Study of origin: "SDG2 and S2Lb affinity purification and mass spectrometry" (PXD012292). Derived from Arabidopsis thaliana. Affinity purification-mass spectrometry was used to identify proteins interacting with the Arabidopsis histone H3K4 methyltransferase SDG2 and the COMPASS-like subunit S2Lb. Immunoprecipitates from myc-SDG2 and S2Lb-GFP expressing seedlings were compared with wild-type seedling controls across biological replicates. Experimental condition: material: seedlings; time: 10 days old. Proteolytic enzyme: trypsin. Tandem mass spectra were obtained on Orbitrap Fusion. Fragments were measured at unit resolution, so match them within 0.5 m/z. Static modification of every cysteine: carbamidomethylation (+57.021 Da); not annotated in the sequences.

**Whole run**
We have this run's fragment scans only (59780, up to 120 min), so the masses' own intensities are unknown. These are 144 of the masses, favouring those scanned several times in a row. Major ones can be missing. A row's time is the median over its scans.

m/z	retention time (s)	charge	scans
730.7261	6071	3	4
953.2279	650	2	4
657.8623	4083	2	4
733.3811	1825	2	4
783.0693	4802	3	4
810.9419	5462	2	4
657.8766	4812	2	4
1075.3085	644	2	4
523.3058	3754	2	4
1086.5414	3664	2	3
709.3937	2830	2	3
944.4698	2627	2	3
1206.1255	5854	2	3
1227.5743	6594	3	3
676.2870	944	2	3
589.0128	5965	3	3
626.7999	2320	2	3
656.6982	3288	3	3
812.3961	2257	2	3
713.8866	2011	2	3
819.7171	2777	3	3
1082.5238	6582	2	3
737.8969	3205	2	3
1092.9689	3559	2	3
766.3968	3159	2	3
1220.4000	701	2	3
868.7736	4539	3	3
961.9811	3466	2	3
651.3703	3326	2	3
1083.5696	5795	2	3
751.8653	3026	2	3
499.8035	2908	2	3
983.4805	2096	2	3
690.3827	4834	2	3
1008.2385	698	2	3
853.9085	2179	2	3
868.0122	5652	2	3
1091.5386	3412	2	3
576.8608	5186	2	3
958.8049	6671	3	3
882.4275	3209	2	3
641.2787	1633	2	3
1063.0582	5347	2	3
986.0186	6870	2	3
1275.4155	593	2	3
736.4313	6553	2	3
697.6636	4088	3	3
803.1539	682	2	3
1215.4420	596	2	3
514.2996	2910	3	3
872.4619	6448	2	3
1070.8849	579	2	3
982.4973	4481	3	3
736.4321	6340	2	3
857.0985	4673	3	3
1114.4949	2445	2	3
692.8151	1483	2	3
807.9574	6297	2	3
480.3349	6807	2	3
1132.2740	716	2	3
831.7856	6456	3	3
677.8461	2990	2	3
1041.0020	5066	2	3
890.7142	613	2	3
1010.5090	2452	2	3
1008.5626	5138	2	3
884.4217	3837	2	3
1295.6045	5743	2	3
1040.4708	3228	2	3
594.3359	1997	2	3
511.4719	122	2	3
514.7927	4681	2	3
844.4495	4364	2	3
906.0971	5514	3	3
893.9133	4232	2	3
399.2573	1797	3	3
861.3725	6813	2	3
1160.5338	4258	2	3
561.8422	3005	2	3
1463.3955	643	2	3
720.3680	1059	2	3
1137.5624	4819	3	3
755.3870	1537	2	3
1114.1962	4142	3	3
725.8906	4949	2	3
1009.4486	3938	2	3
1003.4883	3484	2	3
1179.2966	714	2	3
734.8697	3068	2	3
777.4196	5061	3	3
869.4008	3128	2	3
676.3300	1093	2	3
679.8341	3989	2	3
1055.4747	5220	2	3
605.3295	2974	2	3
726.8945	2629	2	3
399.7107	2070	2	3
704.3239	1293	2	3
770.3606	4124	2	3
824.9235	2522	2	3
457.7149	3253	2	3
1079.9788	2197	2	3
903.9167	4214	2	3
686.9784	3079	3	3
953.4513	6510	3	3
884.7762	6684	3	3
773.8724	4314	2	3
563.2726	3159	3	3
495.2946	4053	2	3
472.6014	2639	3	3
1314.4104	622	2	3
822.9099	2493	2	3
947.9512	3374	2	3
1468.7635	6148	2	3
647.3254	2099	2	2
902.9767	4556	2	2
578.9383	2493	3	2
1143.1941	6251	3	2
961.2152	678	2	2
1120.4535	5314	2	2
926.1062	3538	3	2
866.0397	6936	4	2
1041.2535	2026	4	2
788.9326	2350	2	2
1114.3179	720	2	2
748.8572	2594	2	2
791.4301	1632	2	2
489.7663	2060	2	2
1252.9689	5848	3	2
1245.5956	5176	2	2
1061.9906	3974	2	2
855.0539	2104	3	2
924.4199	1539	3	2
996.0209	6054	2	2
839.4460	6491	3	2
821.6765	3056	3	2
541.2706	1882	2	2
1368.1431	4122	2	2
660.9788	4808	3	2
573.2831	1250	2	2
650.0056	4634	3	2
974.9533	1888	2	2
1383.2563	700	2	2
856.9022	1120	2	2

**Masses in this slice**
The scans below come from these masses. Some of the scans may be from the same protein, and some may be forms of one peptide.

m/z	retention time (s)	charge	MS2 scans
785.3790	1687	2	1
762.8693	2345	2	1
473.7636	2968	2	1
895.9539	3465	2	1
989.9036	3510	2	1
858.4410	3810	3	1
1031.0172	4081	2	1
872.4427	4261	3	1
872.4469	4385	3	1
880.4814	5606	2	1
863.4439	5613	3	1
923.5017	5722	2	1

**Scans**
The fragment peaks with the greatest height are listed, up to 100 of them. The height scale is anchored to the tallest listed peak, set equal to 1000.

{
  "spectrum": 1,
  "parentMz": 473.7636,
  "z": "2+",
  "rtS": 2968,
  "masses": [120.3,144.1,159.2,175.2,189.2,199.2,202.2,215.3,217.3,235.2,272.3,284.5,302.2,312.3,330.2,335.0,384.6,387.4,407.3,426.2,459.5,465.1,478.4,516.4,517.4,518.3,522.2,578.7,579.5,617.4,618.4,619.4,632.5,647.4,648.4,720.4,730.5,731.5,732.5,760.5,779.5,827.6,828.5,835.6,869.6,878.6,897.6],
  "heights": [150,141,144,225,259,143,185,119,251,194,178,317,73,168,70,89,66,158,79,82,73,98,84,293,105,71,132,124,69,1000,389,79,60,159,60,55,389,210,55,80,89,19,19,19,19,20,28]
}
Candidate: DTITEVLR
Confidence in the match: fairly high, 85%
Protein: Uncharacterized protein At3g21300 (At3g21300, Q8RXV6)
Fragment assignments: 617.4 y5, 618.4 y5 iso1, 730.5 y6, 516.4 y4, 189.2 a2, 217.3 b2, 175.2 y1, 731.5 y6 iso1, 312.3 b3-H2O, 387.4 y3, 199.2 b2-H2O, 517.4 y4 iso1, 465.1 p-H2O 2+, 302.2 a3, 330.2 b3

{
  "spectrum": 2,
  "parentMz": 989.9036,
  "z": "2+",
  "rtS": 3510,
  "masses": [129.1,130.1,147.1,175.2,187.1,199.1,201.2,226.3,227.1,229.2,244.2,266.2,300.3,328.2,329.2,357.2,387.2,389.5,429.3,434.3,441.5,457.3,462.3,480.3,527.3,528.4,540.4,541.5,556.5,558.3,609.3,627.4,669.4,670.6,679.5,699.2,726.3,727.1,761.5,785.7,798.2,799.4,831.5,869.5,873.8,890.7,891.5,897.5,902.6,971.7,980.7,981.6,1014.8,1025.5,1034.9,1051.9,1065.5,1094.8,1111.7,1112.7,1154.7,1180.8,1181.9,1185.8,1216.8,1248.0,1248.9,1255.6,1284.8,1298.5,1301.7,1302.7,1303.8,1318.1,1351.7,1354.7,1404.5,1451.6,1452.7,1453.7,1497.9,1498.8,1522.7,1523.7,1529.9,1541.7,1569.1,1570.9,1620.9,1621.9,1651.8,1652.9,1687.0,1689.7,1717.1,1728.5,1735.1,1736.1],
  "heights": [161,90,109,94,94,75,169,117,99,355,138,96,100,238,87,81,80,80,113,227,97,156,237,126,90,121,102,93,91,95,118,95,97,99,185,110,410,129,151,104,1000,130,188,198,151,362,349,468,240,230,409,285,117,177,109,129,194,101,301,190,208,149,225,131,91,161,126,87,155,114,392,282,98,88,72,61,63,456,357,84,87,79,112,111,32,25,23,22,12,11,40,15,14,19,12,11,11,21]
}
Candidate: DLVEAPCEYASYCGGCK
Confidence in the match: high, 99%
Protein: Uncharacterized protein At3g21300 (At3g21300, Q8RXV6)
Fragment assignments: 1451.6 y12, 726.3 y6-H2O or y12 2+, 980.7 p-H2O 2+, 1452.7 y12 iso1, 229.2 b2, 902.6 y8, 328.2 b3, 1065.5 y9, 831.5 y7, 201.2 a2, 129.1 y1-H2O, 457.3 b4, 528.4 b5, 429.3 a4, 1522.7 y13, 1523.7 y13 iso1, 147.1 y1, 300.3 a3, 1354.7 y11, 1651.8 y14, 1541.7 b13-NH3, 1652.9 y14 iso1

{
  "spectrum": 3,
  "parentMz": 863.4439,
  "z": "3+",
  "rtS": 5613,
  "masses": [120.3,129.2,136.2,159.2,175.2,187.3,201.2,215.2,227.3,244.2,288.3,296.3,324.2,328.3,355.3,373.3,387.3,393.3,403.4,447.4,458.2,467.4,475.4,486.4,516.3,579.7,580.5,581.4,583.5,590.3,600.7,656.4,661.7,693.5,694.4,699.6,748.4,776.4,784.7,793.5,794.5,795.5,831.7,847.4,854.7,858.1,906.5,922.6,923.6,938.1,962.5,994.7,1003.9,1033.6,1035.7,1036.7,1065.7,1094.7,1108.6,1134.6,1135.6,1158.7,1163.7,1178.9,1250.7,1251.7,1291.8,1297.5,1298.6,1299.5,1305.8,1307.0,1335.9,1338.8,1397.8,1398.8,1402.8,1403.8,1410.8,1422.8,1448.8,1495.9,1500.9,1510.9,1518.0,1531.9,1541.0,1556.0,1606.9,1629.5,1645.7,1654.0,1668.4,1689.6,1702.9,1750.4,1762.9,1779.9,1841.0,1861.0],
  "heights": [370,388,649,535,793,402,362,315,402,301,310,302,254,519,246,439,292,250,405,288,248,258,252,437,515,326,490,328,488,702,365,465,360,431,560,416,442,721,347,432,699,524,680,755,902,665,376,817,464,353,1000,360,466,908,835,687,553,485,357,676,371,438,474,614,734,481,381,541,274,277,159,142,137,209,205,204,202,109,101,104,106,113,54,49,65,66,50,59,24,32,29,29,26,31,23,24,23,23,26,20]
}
Candidate: EGWIIGKPAILLYTADAGENWDR
Confidence in the match: high, 99%
Protein: Photosystem II stability/assembly factor HCF136, chloroplastic (HCF136, O82660)
Fragment assignments: 962.5 y8, 1033.6 y9, 854.7 y15 2+, 175.2 y1, 847.4 y7, 776.4 y6, 590.3 y4, 1134.6 y10, 136.2 imm. Y, 1178.9 b11, 1065.7 b10, 1297.5 y11, 159.2 imm. W, 656.4 b6, 373.3 b3, 486.4 b4, 187.3 b2, 1291.8 b12, 1135.6 y10 iso1, 1108.6 y20 2+, 784.7 b7, 1298.6 y11 iso1, 458.2 y3-H2O or a4, 355.3 b3-H2O, 1410.8 y12, 1556.0 b14

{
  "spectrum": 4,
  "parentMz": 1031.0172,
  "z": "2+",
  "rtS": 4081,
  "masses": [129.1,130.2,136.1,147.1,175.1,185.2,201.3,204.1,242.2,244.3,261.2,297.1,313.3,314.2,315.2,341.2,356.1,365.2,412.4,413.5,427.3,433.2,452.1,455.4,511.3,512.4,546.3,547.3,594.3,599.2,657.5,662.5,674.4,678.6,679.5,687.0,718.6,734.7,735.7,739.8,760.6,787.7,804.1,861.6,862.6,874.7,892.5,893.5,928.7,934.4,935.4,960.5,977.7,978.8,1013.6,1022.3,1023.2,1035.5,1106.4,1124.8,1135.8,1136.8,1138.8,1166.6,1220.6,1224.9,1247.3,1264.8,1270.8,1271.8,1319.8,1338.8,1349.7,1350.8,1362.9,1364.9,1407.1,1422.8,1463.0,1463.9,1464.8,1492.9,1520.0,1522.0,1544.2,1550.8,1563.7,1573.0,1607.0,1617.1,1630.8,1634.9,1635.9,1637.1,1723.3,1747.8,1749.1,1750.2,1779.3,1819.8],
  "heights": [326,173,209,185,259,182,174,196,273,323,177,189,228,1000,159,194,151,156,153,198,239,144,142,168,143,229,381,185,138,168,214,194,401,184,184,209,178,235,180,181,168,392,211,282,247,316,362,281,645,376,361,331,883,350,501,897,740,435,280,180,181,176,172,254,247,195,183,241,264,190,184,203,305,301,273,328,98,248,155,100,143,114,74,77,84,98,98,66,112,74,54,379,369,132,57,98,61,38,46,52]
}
Candidate: NAQIN(deam)GIENATFIQGDLNK
Confidence in the match: fairly high, 90%
Protein: Uncharacterized protein At3g21300 (At3g21300, Q8RXV6)
Fragment assignments: 314.2 b3, 1022.3 p-H2O 2+, 1035.5 y9, 674.4 y6, 787.7 y7, 546.3 y5, 1634.9 y15, 934.4 y8, 1635.9 y15 iso1, 129.1 y1-H2O, 874.7 y16 2+, 1349.7 y12, 1350.8 y12 iso1, 1106.4 y10, 1220.6 y11, 427.3 b4, 657.5 y6-NH3, 297.1 b3-NH3, 547.3 y5 iso1, 147.1 y1, 261.2 y2, 760.6 y14 2+, 599.2 b6, 1463.0 y13, 1463.9 y13 iso1, 1747.8 y16, 1520.0 y14, 1573.0 b15

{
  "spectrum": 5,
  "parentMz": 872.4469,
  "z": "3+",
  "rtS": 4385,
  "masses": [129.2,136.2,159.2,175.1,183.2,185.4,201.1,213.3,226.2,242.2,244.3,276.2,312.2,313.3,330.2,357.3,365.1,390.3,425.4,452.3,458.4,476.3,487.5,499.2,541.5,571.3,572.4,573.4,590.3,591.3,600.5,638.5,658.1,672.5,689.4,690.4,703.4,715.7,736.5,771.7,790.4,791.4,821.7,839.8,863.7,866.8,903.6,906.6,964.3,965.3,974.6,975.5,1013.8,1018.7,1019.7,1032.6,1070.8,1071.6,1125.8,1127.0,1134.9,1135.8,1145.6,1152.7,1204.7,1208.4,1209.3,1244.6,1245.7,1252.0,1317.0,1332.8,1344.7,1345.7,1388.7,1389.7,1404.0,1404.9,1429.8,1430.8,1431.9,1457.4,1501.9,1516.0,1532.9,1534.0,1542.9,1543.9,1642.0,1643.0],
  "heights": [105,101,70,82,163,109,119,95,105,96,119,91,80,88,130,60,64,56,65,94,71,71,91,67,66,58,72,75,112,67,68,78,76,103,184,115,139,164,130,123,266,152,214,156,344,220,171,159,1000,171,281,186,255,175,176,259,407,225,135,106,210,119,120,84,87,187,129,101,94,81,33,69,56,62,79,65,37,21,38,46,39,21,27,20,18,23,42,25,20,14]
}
Candidate: (ac)-ASFQNVGLDRPSDLVALSGGHTFGK
Confidence in the match: medium, 70%
Protein: Peroxidase 32 (PER32, Q9LHB9), if the peptide is right
Fragment assignments: 964.3 y19 2+, 1070.8 y21 2+, 974.6 y10, 790.4 y8, 1013.8 y20 2+, 866.8 p-H2O 3+, 821.7 y16 2+ or b15 2+, 1134.9 y22 2+, 1208.4 y23 2+, 975.5 y10 iso1, 689.4 b6, 903.6 y9, 715.7 b13 2+, 183.2 b2-H2O, 791.4 y8 iso1, 703.4 y7, 1125.8 y22-H2O 2+, 330.2 b3-H2O, 201.1 b2, 590.3 b5, 129.2 y1-H2O, 452.3 y4, 1252.0 y24 2+, 1388.7 y14, 658.1 b12 2+, 476.3 b4, 458.4 b4-H2O, 1389.7 y14 iso1, 571.3 y5-H2O, 1542.9 b14, 1429.8 b13, 1543.9 b14 iso1

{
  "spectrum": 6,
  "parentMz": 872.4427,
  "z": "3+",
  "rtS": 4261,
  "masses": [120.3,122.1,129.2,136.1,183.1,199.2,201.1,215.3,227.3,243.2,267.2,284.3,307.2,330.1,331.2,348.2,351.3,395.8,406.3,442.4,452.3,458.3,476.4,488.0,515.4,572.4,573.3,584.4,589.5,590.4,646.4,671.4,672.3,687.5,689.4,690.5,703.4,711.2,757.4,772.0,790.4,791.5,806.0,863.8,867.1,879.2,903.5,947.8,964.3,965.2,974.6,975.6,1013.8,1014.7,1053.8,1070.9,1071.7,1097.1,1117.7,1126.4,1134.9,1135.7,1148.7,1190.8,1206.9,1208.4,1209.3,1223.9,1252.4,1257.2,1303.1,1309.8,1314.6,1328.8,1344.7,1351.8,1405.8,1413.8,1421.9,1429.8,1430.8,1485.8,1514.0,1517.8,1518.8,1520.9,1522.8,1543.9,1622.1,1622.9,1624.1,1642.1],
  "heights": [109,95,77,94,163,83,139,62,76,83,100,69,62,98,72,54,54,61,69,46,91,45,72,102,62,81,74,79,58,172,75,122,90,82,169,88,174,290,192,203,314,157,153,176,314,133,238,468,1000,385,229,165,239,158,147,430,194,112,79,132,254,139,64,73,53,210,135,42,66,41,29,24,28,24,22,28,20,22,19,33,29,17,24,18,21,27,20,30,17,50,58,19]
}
Candidate: (ac)-ASFQNVGLDRPSDLVALSGGHTFGK
Confidence in the match: medium, 75%
Protein: Peroxidase 32 (PER32, Q9LHB9), if the peptide is right
Fragment assignments: 964.3 y19 2+, 1070.9 y21 2+, 790.4 y8, 1134.9 y22 2+, 1013.8 y20 2+, 903.5 y9, 974.6 y10, 1208.4 y23 2+, 772.0 b14 2+, 703.4 y7, 590.4 b5, 689.4 b6, 975.6 y10 iso1, 183.1 b2-H2O, 791.5 y8 iso1, 806.0 y23 3+, 201.1 b2, 879.2 y17 2+, 671.4 b6-H2O, 120.3 imm. F, 488.0 y10 2+ or b9 2+, 330.1 b3-H2O, 452.3 y4, 690.5 b6 iso1, 572.4 y5-NH3 or b5-H2O, 129.2 y1-H2O, 646.4 y6, 476.4 b4, 395.8 y8 2+, 589.5 y5, 351.3 y3, 348.2 b3, 1206.9 b23 2+, 458.3 b4-H2O, 1429.8 b13, 1430.8 b13 iso1, 1314.6 b12, 1485.8 y15

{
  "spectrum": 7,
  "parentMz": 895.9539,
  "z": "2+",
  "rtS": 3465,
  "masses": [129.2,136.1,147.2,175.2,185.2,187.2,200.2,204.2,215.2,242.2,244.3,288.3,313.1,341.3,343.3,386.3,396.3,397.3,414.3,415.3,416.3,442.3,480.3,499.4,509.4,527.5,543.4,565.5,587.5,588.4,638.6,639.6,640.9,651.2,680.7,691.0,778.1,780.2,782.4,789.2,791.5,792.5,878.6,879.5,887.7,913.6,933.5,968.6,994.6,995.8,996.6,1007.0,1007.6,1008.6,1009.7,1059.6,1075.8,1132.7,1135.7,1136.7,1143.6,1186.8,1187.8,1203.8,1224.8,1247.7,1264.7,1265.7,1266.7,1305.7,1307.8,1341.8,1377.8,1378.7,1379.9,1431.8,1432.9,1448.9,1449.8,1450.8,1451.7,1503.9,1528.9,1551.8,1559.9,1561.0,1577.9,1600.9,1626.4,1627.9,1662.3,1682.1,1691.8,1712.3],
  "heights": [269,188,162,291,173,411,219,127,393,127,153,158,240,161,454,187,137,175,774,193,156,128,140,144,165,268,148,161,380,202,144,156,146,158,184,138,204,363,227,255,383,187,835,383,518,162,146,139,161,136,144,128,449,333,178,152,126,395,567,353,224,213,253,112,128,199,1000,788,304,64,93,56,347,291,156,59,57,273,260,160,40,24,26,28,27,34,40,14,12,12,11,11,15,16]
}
Candidate: TLQAIEQESGFGNQLR
Confidence in the match: high, 99%
Protein: Nuclear pore complex protein NUP107 (NUP107, Q8L748)
Fragment assignments: 1264.7 y11, 878.6 y8, 1265.7 y11 iso1, 414.3 b4, 1135.7 y10, 343.3 b3, 1007.6 y9, 187.2 a2, 215.2 b2, 879.5 y8 iso1, 791.5 y7, 587.5 y5, 780.2 y14-H2O 2+, 1136.7 y10 iso1, 1377.8 y12, 1008.6 y9 iso1, 1378.7 y12 iso1, 175.2 y1, 1448.9 y13, 527.5 b5, 1449.8 y13 iso1, 789.2 y14 2+, 1247.7 y11-NH3, 415.3 b4 iso1, 792.5 y7 iso1, 386.3 a4, 397.3 b4-NH3, 509.4 b5-H2O, 913.6 b8, 288.3 y2, 416.3 y3, 638.6 b6-H2O, 499.4 a5, 396.3 b4-H2O, 1431.8 y13-NH3, 1432.9 y13-NH3 iso1, 1559.9 y14-NH3, 1503.9 b14

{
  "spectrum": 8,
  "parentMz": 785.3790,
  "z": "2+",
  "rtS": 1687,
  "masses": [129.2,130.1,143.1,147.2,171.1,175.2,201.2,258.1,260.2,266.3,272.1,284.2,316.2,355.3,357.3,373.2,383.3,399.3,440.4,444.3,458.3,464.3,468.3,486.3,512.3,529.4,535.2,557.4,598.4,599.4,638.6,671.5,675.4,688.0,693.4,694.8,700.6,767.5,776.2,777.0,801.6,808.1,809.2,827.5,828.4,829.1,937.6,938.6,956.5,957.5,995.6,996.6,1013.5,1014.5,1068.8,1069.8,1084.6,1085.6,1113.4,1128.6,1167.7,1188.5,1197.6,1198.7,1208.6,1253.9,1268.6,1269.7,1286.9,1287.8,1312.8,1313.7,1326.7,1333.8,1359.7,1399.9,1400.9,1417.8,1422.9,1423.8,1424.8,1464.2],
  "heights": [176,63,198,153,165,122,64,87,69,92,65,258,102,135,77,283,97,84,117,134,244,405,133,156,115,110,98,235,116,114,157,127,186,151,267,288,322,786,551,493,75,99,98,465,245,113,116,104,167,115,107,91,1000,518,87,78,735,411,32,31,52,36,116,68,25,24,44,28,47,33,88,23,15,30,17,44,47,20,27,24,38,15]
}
Candidate: GLSDLAGEGGDNTVHK
Confidence in the match: high, 99%
Protein: hypothetical protein (AT9943_LOCUS16537, A0A7G2F0J1)
Fragment assignments: 1013.5 y10, 1084.6 y11, 776.2 p-H2O 2+, 1014.5 y10 iso1, 827.5 y8, 1085.6 y11 iso1, 700.6 y14 2+, 373.2 b4, 284.2 y2, 828.4 y8 iso1, 458.3 a5, 557.4 b6, 143.1 a2, 129.2 y1-H2O, 956.5 y9, 171.1 b2, 486.3 b5, 147.2 y1, 355.3 b4-H2O, 468.3 b5-H2O, 598.4 y5, 1197.6 y12, 957.5 y9 iso1, 529.4 a6, 995.6 y10-H2O, 383.3 y3, 266.3 y2-H2O, 1312.8 y13, 258.1 b3, 1198.7 y12 iso1, 1268.6 b14-H2O, 1313.7 y13 iso1

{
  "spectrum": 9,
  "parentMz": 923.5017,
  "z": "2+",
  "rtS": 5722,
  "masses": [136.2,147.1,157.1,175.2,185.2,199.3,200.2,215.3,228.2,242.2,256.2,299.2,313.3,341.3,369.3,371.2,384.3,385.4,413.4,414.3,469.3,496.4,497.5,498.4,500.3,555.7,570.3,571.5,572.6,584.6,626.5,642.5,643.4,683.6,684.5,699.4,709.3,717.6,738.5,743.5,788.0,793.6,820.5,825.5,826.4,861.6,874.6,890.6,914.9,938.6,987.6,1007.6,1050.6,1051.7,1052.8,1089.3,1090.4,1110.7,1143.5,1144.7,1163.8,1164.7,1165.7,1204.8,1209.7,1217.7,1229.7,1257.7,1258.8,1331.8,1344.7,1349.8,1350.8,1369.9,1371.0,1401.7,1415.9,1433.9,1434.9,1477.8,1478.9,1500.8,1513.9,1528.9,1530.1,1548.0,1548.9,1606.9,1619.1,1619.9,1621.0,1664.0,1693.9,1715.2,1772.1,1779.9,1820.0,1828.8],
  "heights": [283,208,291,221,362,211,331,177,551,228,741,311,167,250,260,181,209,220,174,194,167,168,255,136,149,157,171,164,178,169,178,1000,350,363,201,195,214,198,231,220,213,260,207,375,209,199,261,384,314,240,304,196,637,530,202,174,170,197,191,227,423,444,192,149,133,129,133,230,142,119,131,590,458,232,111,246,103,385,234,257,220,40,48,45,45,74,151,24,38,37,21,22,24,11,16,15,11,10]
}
Candidate: AIAIQWLCFTPPSTIK
Confidence in the match: high, 99%
Protein: Nuclear pore complex protein NUP107 (NUP107, Q8L748)
Fragment assignments: 642.5 y6, 256.2 b3, 1050.6 y9, 1349.8 y11, 228.2 a3, 1051.7 y9 iso1, 1350.8 y11 iso1, 1163.8 y10, 890.6 y8, 683.6 b6, 185.2 b2, 643.4 y6 iso1, 914.9 p-H2O 2+, 157.1 a2, 369.3 b4, 1477.8 y12, 497.5 b5, 341.3 a4, 938.6 b8-H2O, 242.2 y2-H2O, 1478.9 y12 iso1, 743.5 y7, 147.1 y1, 684.5 b6 iso1, 469.3 a5, 1204.8 b10, 1331.8 y11-H2O

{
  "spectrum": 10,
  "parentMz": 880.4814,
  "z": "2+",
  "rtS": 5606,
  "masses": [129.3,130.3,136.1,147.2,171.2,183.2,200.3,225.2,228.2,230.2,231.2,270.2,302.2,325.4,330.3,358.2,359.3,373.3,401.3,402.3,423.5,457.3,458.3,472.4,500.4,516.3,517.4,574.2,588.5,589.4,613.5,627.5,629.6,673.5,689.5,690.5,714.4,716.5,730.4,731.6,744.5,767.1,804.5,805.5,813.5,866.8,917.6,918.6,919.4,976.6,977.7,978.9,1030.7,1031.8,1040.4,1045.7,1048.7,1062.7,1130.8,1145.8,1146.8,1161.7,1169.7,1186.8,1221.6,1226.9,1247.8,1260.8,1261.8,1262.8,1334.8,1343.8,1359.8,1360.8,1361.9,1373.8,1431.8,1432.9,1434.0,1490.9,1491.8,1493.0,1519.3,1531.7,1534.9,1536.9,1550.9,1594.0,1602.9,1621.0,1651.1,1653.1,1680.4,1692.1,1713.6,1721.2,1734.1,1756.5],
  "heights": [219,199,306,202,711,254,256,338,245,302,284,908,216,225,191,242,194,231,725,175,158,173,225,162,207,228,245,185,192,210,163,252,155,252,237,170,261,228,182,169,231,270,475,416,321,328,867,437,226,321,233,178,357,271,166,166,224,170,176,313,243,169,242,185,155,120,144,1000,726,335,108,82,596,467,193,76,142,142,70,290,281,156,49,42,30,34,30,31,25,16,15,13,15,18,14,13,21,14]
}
Candidate: VAVMVDDIIDTAGTIVK
Confidence in the match: high, 99%
Protein: Ribose-phosphate pyrophosphokinase 2, chloroplastic (PRS2, Q42583)
Fragment assignments: 1260.8 y12, 270.2 b3, 917.6 y9, 1261.8 y12 iso1, 401.3 b4, 171.2 b2, 1359.8 y13, 804.5 y8, 1360.8 y13 iso1, 918.6 y9 iso1, 1030.7 y10, 1145.8 y11, 1490.9 y14, 1491.8 y14 iso1, 1031.8 y10 iso1, 228.2 y2-H2O, 517.4 y5, 1146.8 y11 iso1, 689.5 y7, 373.3 a4, 500.4 b5, 147.2 y1, 588.5 y6, 730.4 b7, 402.3 b4 iso1, 472.4 a5, 1373.8 a14

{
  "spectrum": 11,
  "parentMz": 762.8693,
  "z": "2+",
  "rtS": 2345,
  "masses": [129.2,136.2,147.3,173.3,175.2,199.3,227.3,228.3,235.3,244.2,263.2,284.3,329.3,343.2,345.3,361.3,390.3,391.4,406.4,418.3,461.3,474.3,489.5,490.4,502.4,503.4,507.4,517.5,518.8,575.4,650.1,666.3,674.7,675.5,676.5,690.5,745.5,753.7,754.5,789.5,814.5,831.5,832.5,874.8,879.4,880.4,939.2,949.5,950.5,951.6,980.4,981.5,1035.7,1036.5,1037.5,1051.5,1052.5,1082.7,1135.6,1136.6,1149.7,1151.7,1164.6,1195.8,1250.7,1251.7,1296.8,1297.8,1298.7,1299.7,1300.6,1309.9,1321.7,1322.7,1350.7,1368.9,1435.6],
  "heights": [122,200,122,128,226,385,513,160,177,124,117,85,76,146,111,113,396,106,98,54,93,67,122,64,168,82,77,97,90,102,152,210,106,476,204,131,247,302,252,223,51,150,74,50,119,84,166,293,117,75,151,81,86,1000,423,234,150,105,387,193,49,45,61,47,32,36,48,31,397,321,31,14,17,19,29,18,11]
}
Candidate: IIYVSCNPATCAR
Confidence in the match: high, 99%
Protein: Uncharacterized protein At3g21300 (At3g21300, Q8RXV6)
Fragment assignments: 1036.5 y9, 227.3 b2, 675.5 y6, 1037.5 y9 iso1, 1298.7 y11, 390.3 b3, 1135.6 y10, 199.3 a2, 1299.7 y11 iso1, 753.7 p-H2O 2+, 949.5 y8, 175.2 y1, 789.5 y7, 676.5 y6 iso1, 136.2 imm. Y, 1136.6 y10 iso1, 650.1 y11 2+, 489.5 b4, 950.5 y8 iso1, 391.4 b3 iso1, 406.4 y3, 461.3 a4, 518.8 y9 2+, 507.4 y4, 329.3 y6-H2O 2+, 1251.7 a11, 1350.7 b12, 1322.7 a12

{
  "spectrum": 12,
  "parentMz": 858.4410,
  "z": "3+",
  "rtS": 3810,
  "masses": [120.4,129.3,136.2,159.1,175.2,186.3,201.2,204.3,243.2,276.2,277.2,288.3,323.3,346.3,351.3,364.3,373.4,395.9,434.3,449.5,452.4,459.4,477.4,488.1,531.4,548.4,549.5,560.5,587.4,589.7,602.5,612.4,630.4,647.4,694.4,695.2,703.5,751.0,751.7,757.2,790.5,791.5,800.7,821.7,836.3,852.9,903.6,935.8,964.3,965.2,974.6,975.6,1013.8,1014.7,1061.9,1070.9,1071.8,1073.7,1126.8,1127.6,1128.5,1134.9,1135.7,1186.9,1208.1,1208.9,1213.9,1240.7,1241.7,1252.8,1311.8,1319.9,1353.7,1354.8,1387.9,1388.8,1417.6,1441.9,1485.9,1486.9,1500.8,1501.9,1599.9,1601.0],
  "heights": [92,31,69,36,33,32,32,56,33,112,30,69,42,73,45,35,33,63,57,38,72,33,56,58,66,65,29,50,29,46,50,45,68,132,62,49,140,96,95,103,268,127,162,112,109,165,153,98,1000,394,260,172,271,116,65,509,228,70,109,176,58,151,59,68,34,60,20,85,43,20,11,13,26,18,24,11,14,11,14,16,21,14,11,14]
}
Candidate: ASFQNVGLDRPSDLVALSGGHTFGK
Confidence in the match: high, 99%
Protein: Peroxidase 32 (PER32, Q9LHB9)
Fragment assignments: 964.3 y19 2+, 1070.9 y21 2+, 1013.8 y20 2+, 790.5 y8, 974.6 y10, 975.6 y10 iso1, 852.9 p-H2O 3+, 800.7 b15 2+, 903.6 y9, 1134.9 y22 2+, 703.5 y7, 647.4 b6, 791.5 y8 iso1, 821.7 y16 2+, 836.3 b16 2+, 757.2 y22 3+, 935.8 y18 2+, 751.0 b14 2+, 120.4 imm. F, 1073.7 y11, 288.3 b3-H2O, 630.4 b6-NH3, 1186.9 y12, 531.4 b5-NH3, 548.4 b5, 395.9 y8 2+, 694.4 b13 2+, 204.3 y2, 351.3 y3, 159.1 b2, 186.3 y2-H2O, 549.5 b5 iso1, 1500.8 b14, 1486.9 y15 iso1, 1485.9 y15, 1501.9 b14 iso1, 1388.8 y14, 1599.9 b15

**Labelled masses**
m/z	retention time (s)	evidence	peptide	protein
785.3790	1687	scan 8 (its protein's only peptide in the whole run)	GLSDLAGEGGDNTVHK	hypothetical protein (A0A7G2F0J1) (rests on one peptide)
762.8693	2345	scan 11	IIYVSCNPATCAR	Uncharacterized protein At3g21300 (Q8RXV6)
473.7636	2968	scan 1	DTITEVLR	Uncharacterized protein At3g21300 (Q8RXV6)
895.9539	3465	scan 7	TLQAIEQESGFGNQLR	NUP107
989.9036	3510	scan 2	DLVEAPCEYASYCGGCK	Uncharacterized protein At3g21300 (Q8RXV6)
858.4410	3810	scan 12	ASFQNVGLDRPSDLVALSGGHTFGK	PER32
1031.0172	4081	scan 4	NAQIN(deam)GIENATFIQGDLNK	Uncharacterized protein At3g21300 (Q8RXV6)
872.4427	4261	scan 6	(ac)-ASFQNVGLDRPSDLVALSGGHTFGK (uncertain)	PER32, if the peptide is right
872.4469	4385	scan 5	(ac)-ASFQNVGLDRPSDLVALSGGHTFGK (uncertain)	PER32, if the peptide is right
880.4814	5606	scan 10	VAVMVDDIIDTAGTIVK	PRS2
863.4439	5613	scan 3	EGWIIGKPAILLYTADAGENWDR	HCF136
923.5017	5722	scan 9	AIAIQWLCFTPPSTIK	NUP107

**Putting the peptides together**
- Scans 1, 2, 4 and 11: 4 peptides of Uncharacterized protein At3g21300 (At3g21300, Q8RXV6). These scans cover residues 143-159, 366-373, 450-468 and 508-520 of its 564 residues.
- Scans 7 and 9: 2 peptides of Nuclear pore complex protein NUP107 (NUP107, Q8L748). These scans cover residues 374-389 and 707-722 of its 1101 residues.